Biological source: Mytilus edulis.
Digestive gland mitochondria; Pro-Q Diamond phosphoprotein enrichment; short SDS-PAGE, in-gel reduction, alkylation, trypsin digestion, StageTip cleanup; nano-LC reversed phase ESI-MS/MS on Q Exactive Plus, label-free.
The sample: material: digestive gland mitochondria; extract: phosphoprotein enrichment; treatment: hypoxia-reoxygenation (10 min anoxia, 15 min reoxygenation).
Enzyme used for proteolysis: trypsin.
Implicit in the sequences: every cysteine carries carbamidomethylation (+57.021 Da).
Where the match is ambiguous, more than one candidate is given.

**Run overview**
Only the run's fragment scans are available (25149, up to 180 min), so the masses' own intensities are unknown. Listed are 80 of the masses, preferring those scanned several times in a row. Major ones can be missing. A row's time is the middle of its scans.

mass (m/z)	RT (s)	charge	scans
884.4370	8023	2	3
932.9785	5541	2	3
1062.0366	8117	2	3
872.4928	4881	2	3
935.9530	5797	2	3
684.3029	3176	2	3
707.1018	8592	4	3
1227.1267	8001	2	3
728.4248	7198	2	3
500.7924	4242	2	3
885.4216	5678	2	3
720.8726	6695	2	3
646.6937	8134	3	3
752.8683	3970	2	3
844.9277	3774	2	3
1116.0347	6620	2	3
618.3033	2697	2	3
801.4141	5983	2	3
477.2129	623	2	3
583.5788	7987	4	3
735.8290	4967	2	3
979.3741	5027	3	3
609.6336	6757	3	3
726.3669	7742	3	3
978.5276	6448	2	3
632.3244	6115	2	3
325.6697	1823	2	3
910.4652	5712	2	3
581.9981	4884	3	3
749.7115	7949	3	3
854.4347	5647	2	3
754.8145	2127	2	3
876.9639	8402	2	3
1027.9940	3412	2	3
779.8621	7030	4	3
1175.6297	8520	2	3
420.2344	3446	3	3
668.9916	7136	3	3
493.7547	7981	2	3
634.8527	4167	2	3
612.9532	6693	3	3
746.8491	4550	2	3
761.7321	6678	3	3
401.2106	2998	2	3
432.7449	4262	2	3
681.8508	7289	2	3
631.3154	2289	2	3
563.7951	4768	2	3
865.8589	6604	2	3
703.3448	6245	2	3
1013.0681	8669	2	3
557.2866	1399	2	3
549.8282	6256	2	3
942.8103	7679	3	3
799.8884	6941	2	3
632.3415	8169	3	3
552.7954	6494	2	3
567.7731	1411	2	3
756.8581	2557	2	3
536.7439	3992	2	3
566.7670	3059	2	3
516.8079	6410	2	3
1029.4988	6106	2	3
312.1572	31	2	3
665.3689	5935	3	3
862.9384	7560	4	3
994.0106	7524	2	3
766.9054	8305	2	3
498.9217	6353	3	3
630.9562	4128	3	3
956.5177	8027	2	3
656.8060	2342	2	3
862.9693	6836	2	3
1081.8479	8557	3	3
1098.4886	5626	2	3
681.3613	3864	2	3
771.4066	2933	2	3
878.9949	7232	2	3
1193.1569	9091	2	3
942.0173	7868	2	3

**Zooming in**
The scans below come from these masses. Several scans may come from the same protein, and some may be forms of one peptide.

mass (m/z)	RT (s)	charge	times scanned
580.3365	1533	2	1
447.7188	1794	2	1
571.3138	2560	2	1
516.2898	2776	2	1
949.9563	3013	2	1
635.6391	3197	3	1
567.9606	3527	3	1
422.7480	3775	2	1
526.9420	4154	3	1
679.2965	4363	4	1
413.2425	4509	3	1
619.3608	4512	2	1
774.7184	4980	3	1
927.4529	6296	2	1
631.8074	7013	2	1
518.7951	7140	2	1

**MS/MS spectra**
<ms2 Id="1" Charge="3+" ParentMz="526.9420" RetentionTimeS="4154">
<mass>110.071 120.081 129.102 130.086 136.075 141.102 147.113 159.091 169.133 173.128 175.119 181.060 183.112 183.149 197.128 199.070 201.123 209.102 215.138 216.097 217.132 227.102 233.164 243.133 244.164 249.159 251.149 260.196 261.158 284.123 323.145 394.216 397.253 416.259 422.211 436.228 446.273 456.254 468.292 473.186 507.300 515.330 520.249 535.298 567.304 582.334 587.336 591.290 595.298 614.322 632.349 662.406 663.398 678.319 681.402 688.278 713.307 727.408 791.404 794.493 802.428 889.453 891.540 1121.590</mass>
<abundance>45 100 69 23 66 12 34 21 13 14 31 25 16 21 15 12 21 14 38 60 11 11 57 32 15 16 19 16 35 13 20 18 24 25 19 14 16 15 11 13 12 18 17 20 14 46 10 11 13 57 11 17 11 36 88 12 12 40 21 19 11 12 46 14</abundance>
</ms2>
Top candidate: SQLEDDPIVNAHLK (prob. 0.99)
Protein: PSMD11 (MEDL_53525, A0A8S3U5Z8)
Ion assignments: 147.11 [y1], 260.20 [y2], 397.25 [y3], 468.29 [y4], 582.33 [y5], 681.40 [y6], 794.49 [y7], 891.54 [y8], 446.27 [y8++], 1121.59 [y10], 216.10 [b2], 688.28 [b6], 129.10 [y1-H2O], 130.09 [y1-NH3], 199.07 [b2-NH3], 323.15 [int NAH], 422.21 [int VNAH], 436.23 [int NAHL], 473.19 [int LEDD], 632.35 [int PIVNAH], 110.07 [H immonium]

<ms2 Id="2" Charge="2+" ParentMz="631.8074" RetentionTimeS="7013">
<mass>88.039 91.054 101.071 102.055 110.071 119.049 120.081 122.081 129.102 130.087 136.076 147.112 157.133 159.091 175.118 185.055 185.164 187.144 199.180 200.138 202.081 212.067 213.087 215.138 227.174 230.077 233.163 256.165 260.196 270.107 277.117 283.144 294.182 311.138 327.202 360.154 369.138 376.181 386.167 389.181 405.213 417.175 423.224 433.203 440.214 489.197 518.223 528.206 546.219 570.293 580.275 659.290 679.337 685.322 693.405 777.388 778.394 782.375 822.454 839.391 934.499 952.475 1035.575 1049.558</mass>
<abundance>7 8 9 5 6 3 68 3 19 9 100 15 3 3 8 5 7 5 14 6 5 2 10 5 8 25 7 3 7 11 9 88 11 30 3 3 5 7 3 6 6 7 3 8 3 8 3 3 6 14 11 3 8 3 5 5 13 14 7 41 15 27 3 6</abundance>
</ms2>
Top candidate: YFIGPDFEFK (prob. 0.99)
Protein: Band 7 domain-containing protein (MEDL_66011, A0A8S3VLI8)
Ion assignments: 147.11 [y1], 294.18 [y2], 423.22 [y3], 570.29 [y4], 685.32 [y5], 782.38 [y6], 839.39 [y7], 952.48 [y8], 311.14 [b2], 129.10 [y1-H2O], 130.09 [y1-NH3], 405.21 [y3-H2O], 283.14 [a2], 213.09 [int PD], 270.11 [int GPD], 277.12 [int FE], 360.15 [int PDF], 417.18 [int GPDF], 489.20 [int PDFE], 88.04 [D immonium], 102.06 [E immonium], 120.08 [F immonium], 136.08 [Y immonium]

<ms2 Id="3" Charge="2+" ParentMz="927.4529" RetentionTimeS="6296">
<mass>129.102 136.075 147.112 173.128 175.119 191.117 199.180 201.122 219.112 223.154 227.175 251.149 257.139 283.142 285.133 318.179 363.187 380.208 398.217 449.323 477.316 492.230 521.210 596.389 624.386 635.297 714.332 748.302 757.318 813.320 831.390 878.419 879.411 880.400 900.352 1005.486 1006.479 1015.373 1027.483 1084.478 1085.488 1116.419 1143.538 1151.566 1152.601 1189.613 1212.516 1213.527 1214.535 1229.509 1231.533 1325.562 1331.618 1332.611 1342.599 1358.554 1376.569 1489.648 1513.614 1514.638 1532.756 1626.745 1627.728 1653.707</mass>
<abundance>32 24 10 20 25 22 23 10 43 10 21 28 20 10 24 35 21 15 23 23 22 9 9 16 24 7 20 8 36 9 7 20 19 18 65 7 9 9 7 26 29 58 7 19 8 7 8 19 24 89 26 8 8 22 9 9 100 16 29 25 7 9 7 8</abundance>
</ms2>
Top candidate: ILLHFLTDSYEECGR selected as M+1 (prob. 0.99)
Protein: Mitochondria-eating protein (MEDL_28628, A0A8S3S2N4)
Ion assignments: 175.12 [y1], 521.21 [y4], 813.32 [y6], 900.35 [y7], 1015.37 [y8], 1116.42 [y9], 1229.51 [y10], 1376.57 [y11], 1513.61 [y12], 757.32 [y12++], 227.18 [b2], 477.32 [b4], 624.39 [b5], 1358.55 [y11-H2O], 199.18 [a2], 449.32 [a4], 596.39 [a5], 223.15 [int LH-CO], 251.15 [int LH], 257.14 [int HF-CO], 285.13 [int HF], 398.22 [int LHF], 136.08 [Y immonium]

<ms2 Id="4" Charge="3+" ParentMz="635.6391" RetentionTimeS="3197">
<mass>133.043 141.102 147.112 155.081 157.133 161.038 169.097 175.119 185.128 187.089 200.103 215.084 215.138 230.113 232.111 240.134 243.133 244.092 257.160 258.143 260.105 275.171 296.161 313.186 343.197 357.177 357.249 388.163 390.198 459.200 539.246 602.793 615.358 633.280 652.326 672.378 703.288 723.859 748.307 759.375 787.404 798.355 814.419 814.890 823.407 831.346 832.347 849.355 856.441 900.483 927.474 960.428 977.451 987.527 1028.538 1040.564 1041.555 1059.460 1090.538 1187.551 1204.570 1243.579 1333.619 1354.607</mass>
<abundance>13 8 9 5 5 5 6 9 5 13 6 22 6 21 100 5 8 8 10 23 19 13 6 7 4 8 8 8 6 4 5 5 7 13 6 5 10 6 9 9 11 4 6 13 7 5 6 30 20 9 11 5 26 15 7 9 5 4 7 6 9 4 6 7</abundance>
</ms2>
Top candidate: [Gln->pyro-Glu]-QLAYILTCKTTDDHDK (prob. 0.50); alternatively KQEKGENEENETALER selected as M+1 (prob. 0.10)
The evidence is split between these peptides.
Protein: PRLHR (MEDL_7127, A0A8S3Q5D7), if the peptide is right
Ion assignments (top candidate): 147.11 [y1], 200.10 [y3++], 831.35 [y7], 1333.62 [y11], 296.16 [b3], 133.04 [C(cam) immonium]

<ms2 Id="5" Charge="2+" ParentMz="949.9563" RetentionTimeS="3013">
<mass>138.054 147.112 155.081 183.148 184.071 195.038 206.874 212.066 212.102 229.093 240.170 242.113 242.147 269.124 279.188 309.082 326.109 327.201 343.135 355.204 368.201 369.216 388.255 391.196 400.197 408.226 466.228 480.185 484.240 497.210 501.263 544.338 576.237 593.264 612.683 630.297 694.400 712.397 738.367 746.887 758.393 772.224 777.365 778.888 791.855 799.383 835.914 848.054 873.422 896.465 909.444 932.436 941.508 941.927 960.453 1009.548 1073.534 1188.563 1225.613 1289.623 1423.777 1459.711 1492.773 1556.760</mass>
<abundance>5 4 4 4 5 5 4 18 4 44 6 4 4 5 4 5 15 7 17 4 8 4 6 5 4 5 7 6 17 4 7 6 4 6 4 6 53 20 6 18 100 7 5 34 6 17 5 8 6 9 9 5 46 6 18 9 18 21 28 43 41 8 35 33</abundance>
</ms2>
Top candidate: NNNPGITDLSDPNRPM[Oxidation]K (prob. 0.99)
Protein: Mitochondria-eating protein (MEDL_28628, A0A8S3S2N4)
Ion assignments: 147.11 [y1], 391.20 [y3], 758.39 [y6], 873.42 [y7], 960.45 [y8], 1073.53 [y9], 1188.56 [y10], 1289.62 [y11], 1459.71 [y13], 1556.76 [y14], 778.89 [y14++], 835.91 [y15++], 229.09 [b2], 343.14 [b3], 497.21 [b5], 327.20 [y3-CH4SO], 694.40 [y6-CH4SO], 1225.61 [y11-CH4SO], 1492.77 [y14-CH4SO], 746.89 [y14-CH4SO++], 212.07 [b2-NH3], 326.11 [b3-NH3], 480.19 [b5-NH3], 593.26 [b6-NH3], 155.08 [int PG], 212.10 [int NP], 269.12 [int NPG], 368.20 [int PNR], 484.24 [int PGITD]

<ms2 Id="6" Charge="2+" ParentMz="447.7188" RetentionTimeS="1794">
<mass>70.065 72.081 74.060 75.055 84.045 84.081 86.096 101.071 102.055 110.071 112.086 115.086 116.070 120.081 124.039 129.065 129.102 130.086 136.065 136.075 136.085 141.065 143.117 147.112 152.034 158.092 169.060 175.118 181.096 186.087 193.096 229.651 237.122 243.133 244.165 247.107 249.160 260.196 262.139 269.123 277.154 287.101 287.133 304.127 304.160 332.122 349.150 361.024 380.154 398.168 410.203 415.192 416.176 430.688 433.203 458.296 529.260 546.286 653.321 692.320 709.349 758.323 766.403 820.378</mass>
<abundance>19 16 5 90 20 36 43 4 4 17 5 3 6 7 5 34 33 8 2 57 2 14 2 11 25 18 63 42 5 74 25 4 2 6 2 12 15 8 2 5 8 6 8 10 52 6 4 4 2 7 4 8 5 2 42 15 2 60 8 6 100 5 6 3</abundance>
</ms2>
Top candidate: GQYLEER (prob. 0.99)
Protein: Ig-like domain-containing protein (MEDL_43447, A0A8S3T9S1)
Ion assignments: 175.12 [y1], 304.16 [y2], 433.20 [y3], 546.29 [y4], 709.35 [y5], 186.09 [b2], 349.15 [b3], 287.13 [y2-NH3], 415.19 [y3-H2O], 416.18 [y3-NH3], 529.26 [y4-NH3], 692.32 [y5-NH3], 820.38 [y6-NH3], 410.20 [y6-H2O++], 169.06 [b2-NH3], 332.12 [b3-NH3], 158.09 [a2], 243.13 [int LE], 249.16 [int YL-CO], 277.15 [int YL], 84.05 [E-H2O immonium], 86.10 [L/I immonium], 101.07 [Q immonium], 102.06 [E immonium], 112.09 [R-NH3 immonium], 136.08 [Y immonium]

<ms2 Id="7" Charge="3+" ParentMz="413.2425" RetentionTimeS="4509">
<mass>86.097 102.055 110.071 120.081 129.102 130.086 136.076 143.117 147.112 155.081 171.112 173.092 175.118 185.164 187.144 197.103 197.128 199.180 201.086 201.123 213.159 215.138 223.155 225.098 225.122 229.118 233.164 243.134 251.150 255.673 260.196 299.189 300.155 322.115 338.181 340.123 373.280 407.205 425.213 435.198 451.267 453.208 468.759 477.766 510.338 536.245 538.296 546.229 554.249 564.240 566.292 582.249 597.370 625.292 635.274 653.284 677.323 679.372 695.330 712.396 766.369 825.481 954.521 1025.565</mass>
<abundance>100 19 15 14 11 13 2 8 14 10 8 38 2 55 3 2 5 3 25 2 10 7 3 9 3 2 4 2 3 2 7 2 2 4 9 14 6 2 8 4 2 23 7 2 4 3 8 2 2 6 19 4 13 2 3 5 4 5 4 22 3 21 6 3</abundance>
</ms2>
Top candidate: LVAELDSHILK (prob. 0.99)
Protein: Mitochondria-eating protein (MEDL_28628, A0A8S3S2N4)
Ion assignments: 147.11 [y1], 260.20 [y2], 373.28 [y3], 187.14 [y3++], 510.34 [y4], 255.67 [y4++], 597.37 [y5], 299.19 [y5++], 712.40 [y6], 825.48 [y7], 954.52 [y8], 477.77 [y8++], 1025.57 [y9], 213.16 [b2], 129.10 [y1-H2O], 130.09 [y1-NH3], 468.76 [y8-H2O++], 185.16 [a2], 143.12 [int VA-CO], 171.11 [int VA], 173.09 [int AE-CO], 197.10 [int SH-CO], 201.09 [int AE], 201.12 [int LD-CO], 215.14 [int EL-CO], 223.16 [int HI-CO], 225.10 [int SH], 225.12 [int EL-H2O], 229.12 [int LD], 243.13 [int EL], 251.15 [int HI], 300.16 [int VAE], 322.12 [int DSH-H2O], 338.18 [int SHI], 340.12 [int DSH], 451.27 [int SHIL], 453.21 [int LDSH], 86.10 [L/I immonium], 102.06 [E immonium], 110.07 [H immonium]

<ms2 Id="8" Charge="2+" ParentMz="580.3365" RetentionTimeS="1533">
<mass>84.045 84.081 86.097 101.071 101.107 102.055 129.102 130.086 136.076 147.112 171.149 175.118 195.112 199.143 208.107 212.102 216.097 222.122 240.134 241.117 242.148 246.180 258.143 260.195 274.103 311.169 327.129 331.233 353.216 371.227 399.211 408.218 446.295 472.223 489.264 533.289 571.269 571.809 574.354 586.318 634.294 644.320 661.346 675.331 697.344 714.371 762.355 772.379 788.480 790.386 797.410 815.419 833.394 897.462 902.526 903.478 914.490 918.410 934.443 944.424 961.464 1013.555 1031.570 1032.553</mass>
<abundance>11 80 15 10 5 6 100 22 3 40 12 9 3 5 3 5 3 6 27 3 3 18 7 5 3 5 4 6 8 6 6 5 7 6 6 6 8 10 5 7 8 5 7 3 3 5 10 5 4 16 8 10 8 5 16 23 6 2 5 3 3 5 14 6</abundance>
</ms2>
Top candidate: KENTLQTVVK (prob. 0.99)
Protein: Mitochondria-eating protein (MEDL_28628, A0A8S3S2N4)
Ion assignments: 147.11 [y1], 246.18 [y2], 446.30 [y4], 574.35 [y5], 788.48 [y7], 902.53 [y8], 1031.57 [y9], 258.14 [b2], 586.32 [b5], 714.37 [b6], 815.42 [b7], 408.22 [b7++], 914.49 [b8], 1013.56 [b9], 129.10 [y1-H2O], 130.09 [y1-NH3], 240.13 [b2-H2O], 241.12 [b2-NH3], 697.34 [b6-NH3], 797.41 [b7-H2O], 399.21 [b7-H2O++], 897.46 [b8-NH3], 101.11 [a1], 84.05 [E-H2O immonium], 84.08 [K-NH3 immonium], 86.10 [L/I immonium], 101.07 [Q immonium], 102.06 [E immonium]
Further peaks fit a co-eluting peptide: EKLEQSDALK/2 at m/z 580.81, with 260.20 [y2], 331.23 [y3], 371.23 [b3], 533.29 [y5], 661.35 [y6], 790.39 [y7], 903.48 [y8]

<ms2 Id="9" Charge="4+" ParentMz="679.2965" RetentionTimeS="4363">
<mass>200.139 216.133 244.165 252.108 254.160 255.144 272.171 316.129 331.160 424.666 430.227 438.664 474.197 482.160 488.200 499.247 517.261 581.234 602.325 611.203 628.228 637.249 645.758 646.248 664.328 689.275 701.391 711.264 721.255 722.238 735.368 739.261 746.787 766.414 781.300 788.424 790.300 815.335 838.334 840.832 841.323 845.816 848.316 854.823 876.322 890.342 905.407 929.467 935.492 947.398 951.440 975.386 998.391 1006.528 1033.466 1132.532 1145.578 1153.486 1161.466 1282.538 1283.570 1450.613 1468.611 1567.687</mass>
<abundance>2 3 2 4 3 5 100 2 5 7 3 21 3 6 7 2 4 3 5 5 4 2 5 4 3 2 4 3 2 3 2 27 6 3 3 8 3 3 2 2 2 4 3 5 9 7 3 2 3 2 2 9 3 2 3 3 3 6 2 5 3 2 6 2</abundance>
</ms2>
Top candidate: HNDDEQHVWESDSEAFSVSKDPR (prob. 0.75)
Ion assignments: 272.17 [y2], 602.33 [y5], 701.39 [y6], 788.42 [y7], 935.49 [y8], 1006.53 [y9], 252.11 [b2], 482.16 [b4], 611.20 [b5], 739.26 [b6], 876.32 [b7], 438.66 [b7++], 975.39 [b8], 488.20 [b8++], 1161.47 [b9], 581.23 [b9++], 645.76 [b10++], 689.28 [b11++], 746.79 [b12++], 790.30 [b13++], 854.82 [b14++], 890.34 [b15++], 254.16 [y2-H2O], 255.14 [y2-NH3], 721.26 [b6-H2O], 722.24 [b6-NH3], 637.25 [b10-NH3++], 781.30 [b13-H2O++], 845.82 [b14-H2O++], 998.39 [b17-H2O++], 711.26 [a6], 947.40 [a8], 216.13 [int SK], 316.13 [int WE], 331.16 [int SKD], 430.23 [int VSKD]

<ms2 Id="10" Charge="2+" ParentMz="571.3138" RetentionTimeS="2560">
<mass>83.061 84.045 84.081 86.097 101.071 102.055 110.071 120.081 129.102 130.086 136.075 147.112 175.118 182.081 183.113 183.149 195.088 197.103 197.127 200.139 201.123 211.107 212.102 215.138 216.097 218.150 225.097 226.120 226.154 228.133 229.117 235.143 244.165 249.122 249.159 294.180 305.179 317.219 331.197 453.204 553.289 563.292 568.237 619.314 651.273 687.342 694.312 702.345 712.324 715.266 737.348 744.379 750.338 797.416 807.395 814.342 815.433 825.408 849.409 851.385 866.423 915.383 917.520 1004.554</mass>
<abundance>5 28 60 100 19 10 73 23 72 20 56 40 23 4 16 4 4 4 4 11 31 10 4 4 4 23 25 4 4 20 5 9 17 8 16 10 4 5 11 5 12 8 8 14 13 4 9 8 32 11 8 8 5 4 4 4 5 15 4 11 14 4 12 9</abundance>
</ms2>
Top candidate: HSTTGLDIVAK (prob. 0.99)
Protein: Beta-galactosidase (MEDL_59306, A0A8S3UM38)
Ion assignments: 147.11 [y1], 218.15 [y2], 317.22 [y3], 917.52 [y9], 1004.55 [y10], 225.10 [b2], 712.32 [b7], 825.41 [b8], 129.10 [y1-H2O], 130.09 [y1-NH3], 200.14 [y2-H2O], 201.12 [y2-NH3], 694.31 [b7-H2O], 807.40 [b8-H2O], 197.10 [a2], 797.42 [a8], 84.08 [K-NH3 immonium], 86.10 [L/I immonium], 110.07 [H immonium]

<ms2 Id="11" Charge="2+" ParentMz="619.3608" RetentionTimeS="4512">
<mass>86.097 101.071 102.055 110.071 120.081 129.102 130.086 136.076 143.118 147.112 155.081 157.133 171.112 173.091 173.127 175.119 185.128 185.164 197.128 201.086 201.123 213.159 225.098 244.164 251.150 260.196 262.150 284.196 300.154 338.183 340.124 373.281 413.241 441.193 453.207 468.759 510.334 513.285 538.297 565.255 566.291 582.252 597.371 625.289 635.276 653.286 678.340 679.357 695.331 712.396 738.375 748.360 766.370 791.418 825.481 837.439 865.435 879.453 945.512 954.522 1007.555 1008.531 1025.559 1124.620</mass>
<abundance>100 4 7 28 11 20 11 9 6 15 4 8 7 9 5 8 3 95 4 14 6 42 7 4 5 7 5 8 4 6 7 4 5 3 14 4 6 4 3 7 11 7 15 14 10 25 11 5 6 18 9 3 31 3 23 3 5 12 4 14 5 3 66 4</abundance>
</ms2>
Same neutral mass as scan 7, in a different charge state and at about the same time. The peaks in common include scan 7's y2, y3, y4, y5, y6, y7, y8 and y9.
Top candidate: LVAELDSHILK (prob. 0.99)
Protein: Mitochondria-eating protein (MEDL_28628, A0A8S3S2N4)
Ion assignments: 147.11 [y1], 260.20 [y2], 373.28 [y3], 510.33 [y4], 597.37 [y5], 712.40 [y6], 825.48 [y7], 954.52 [y8], 1025.56 [y9], 513.29 [y9++], 1124.62 [y10], 213.16 [b2], 284.20 [b3], 413.24 [b4], 865.44 [b8], 129.10 [y1-H2O], 130.09 [y1-NH3], 468.76 [y8-H2O++], 1007.56 [y9-H2O], 1008.53 [y9-NH3], 185.16 [a2], 837.44 [a8], 143.12 [int VA-CO], 171.11 [int VA], 173.09 [int AE-CO], 201.09 [int AE], 225.10 [int SH], 251.15 [int HI], 300.15 [int VAE], 338.18 [int SHI], 340.12 [int DSH], 453.21 [int LDSH], 86.10 [L/I immonium], 102.06 [E immonium], 110.07 [H immonium]

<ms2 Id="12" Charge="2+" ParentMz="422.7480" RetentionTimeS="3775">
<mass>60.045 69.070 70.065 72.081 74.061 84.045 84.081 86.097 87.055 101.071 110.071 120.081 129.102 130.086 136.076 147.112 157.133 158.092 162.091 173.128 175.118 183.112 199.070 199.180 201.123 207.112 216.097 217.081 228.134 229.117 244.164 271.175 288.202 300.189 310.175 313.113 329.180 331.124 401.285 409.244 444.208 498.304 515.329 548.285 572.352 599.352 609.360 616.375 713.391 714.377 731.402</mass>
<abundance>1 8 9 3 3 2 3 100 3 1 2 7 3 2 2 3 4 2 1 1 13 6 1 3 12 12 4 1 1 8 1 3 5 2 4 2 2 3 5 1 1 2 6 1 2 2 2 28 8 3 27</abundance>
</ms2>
Top candidate: IDTNILR (prob. 0.99)
Protein: Mitochondria-eating protein (MEDL_28628, A0A8S3S2N4)
Ion assignments: 175.12 [y1], 288.20 [y2], 401.29 [y3], 515.33 [y4], 616.38 [y5], 731.40 [y6], 229.12 [b2], 444.21 [b4], 158.09 [y1-NH3], 271.18 [y2-NH3], 498.30 [y4-NH3], 599.35 [y5-NH3], 713.39 [y6-H2O], 714.38 [y6-NH3], 201.12 [a2], 199.07 [int DT-H2O], 216.10 [int TN], 217.08 [int DT], 228.13 [int NI], 313.11 [int DTN-H2O], 329.18 [int TNI], 331.12 [int DTN], 74.06 [T immonium], 86.10 [L/I immonium], 87.06 [N immonium]

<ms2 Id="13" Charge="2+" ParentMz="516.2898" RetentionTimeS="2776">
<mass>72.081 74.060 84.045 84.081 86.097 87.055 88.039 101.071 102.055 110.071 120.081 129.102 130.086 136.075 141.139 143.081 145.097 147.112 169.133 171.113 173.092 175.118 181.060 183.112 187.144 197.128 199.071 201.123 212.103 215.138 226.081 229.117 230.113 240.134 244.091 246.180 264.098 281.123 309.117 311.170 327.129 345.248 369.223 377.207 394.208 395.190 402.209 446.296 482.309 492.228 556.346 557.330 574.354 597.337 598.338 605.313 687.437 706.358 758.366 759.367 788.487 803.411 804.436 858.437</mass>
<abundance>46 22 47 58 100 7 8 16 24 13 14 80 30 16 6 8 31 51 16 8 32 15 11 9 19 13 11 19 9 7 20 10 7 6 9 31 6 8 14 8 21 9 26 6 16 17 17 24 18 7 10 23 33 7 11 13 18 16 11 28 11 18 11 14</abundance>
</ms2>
Against scan 8, this peptide measures about 128.09 Da lighter. The peaks in common include scan 8's y1, y2, y4, y5 and y7.
Top candidate: ENTLQTVVK (prob. 0.99)
Protein: Mitochondria-eating protein (MEDL_28628, A0A8S3S2N4)
Ion assignments: 147.11 [y1], 246.18 [y2], 345.25 [y3], 446.30 [y4], 574.35 [y5], 687.44 [y6], 788.49 [y7], 244.09 [b2], 129.10 [y1-H2O], 130.09 [y1-NH3], 215.14 [y4-NH3++], 556.35 [y5-H2O], 557.33 [y5-NH3], 226.08 [b2-H2O], 327.13 [b3-H2O], 102.06 [a1], 72.08 [V immonium], 74.06 [T immonium], 84.05 [E-H2O immonium], 84.08 [K-NH3 immonium], 86.10 [L/I immonium], 87.06 [N immonium], 101.07 [Q immonium]

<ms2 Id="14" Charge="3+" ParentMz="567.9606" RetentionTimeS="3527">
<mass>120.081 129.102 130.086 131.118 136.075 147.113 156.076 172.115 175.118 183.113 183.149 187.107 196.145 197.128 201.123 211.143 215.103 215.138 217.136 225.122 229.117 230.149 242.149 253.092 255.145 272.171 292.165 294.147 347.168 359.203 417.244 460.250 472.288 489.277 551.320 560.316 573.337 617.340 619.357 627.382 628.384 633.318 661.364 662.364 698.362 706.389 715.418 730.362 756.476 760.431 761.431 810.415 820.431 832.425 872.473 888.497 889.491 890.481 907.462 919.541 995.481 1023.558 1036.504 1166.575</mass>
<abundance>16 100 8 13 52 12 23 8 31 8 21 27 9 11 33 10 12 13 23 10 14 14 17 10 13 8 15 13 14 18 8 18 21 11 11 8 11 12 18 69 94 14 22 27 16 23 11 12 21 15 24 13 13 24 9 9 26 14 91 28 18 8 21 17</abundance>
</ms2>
Top candidate: QLVIDHYSQQVQSR selected as M+1 (prob. 0.75)
Protein: Mitochondria-eating protein (MEDL_28628, A0A8S3S2N4), if the peptide is right
Ion assignments: 175.12 [y1], 489.28 [y4], 617.34 [y5], 832.43 [y7], 995.48 [y8], 730.36 [y12++], 242.15 [b2], 706.39 [b6], 225.12 [b2-NH3], 551.32 [b5-H2O], 136.08 [Y immonium]

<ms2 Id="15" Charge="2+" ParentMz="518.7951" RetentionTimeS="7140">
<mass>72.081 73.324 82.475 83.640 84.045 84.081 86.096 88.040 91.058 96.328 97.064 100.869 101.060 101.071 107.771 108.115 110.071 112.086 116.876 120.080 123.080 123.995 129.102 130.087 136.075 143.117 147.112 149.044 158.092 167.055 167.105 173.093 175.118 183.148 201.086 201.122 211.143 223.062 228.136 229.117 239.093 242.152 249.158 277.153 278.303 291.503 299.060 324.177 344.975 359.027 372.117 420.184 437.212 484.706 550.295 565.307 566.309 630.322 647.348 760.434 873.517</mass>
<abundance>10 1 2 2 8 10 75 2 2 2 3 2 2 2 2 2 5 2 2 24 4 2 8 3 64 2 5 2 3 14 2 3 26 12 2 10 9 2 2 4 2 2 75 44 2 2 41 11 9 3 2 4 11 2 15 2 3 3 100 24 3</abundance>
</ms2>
Top candidate: YLIPLFDR (prob. 0.99)
Protein: SLC5A6 (MEDL_16190, A0A8S3R338)
Ion assignments: 175.12 [y1], 437.21 [y3], 550.30 [y4], 647.35 [y5], 324.18 [y5++], 760.43 [y6], 873.52 [y7], 277.15 [b2], 158.09 [y1-NH3], 420.18 [y3-NH3], 630.32 [y5-NH3], 249.16 [a2], 183.15 [int IP-CO], 211.14 [int IP], 86.10 [L/I immonium], 88.04 [D immonium], 112.09 [R-NH3 immonium], 120.08 [F immonium], 136.08 [Y immonium]

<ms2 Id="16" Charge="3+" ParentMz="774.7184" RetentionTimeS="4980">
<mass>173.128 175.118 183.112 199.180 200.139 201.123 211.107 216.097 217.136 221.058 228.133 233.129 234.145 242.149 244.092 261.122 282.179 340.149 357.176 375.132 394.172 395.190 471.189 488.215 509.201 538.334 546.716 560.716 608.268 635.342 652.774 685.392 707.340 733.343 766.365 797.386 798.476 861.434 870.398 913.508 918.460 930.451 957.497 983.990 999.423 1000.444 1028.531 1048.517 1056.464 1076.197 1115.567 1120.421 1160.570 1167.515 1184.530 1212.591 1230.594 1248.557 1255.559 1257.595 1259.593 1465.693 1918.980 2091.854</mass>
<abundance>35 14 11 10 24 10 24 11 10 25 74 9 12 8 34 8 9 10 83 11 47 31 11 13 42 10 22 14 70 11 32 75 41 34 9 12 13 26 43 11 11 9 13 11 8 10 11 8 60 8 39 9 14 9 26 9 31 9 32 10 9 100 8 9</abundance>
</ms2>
Top candidate: LNEMIGAKPLAQGEYVVDCSK (prob. 0.99)
Protein: CTSD (MEDL_10698, A0A8S3QMP9)
Ion assignments: 234.15 [y2], 394.17 [y3], 509.20 [y4], 608.27 [y5], 707.34 [y6], 870.40 [y7], 1056.46 [y9], 1184.53 [y10], 1255.56 [y11], 1465.69 [y13], 733.34 [y13++], 797.39 [y14++], 861.43 [y16++], 228.13 [b2], 357.18 [b3], 488.22 [b4], 211.11 [b2-NH3], 340.15 [b3-NH3], 471.19 [b4-NH3], 200.14 [a2], 216.10 [int NE-CO], 242.15 [int IGA], 244.09 [int NE], 282.18 [int PLA], 375.13 [int NEM]

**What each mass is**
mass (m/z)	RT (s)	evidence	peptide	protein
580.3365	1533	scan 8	KENTLQTVVK	Mitochondria-eating protein (A0A8S3S2N4)
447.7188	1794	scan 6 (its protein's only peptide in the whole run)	GQYLEER	Ig-like domain-containing protein (A0A8S3T9S1) (rests on one peptide)
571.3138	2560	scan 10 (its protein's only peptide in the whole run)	HSTTGLDIVAK	Beta-galactosidase (A0A8S3UM38) (rests on one peptide)
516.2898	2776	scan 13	ENTLQTVVK	Mitochondria-eating protein (A0A8S3S2N4)
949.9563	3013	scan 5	NNNPGITDLSDPNRPM[Oxidation]K	Mitochondria-eating protein (A0A8S3S2N4)
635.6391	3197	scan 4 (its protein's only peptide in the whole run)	[Gln->pyro-Glu]-QLAYILTCKTTDDHDK (uncertain)	PRLHR (A0A8S3Q5D7), if the peptide is right (rests on one peptide)
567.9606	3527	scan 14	QLVIDHYSQQVQSR selected as M+1 (uncertain)	Mitochondria-eating protein (A0A8S3S2N4), if the peptide is right
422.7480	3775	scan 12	IDTNILR	Mitochondria-eating protein (A0A8S3S2N4)
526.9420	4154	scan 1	SQLEDDPIVNAHLK	PSMD11 (A0A8S3U5Z8)
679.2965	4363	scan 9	HNDDEQHVWESDSEAFSVSKDPR (uncertain)	-
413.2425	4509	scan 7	LVAELDSHILK	Mitochondria-eating protein (A0A8S3S2N4)
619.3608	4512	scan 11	LVAELDSHILK	Mitochondria-eating protein (A0A8S3S2N4)
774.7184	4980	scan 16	LNEMIGAKPLAQGEYVVDCSK	CTSD (A0A8S3QMP9)
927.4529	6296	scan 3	ILLHFLTDSYEECGR selected as M+1	Mitochondria-eating protein (A0A8S3S2N4)
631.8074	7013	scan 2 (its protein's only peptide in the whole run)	YFIGPDFEFK	Band 7 domain-containing protein (A0A8S3VLI8) (rests on one peptide)
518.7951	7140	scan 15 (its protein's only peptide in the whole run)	YLIPLFDR	SLC5A6 (A0A8S3R338) (rests on one peptide)

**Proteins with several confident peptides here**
- Scans 3, 5, 7, 8, 11, 12 and 13: 6 peptides of Mitochondria-eating protein (MEDL_28628, A0A8S3S2N4). These scans cover residues 188-197, 228-244, 277-302 and 404-410 of its 448 residues. Scan 14 may belong here too.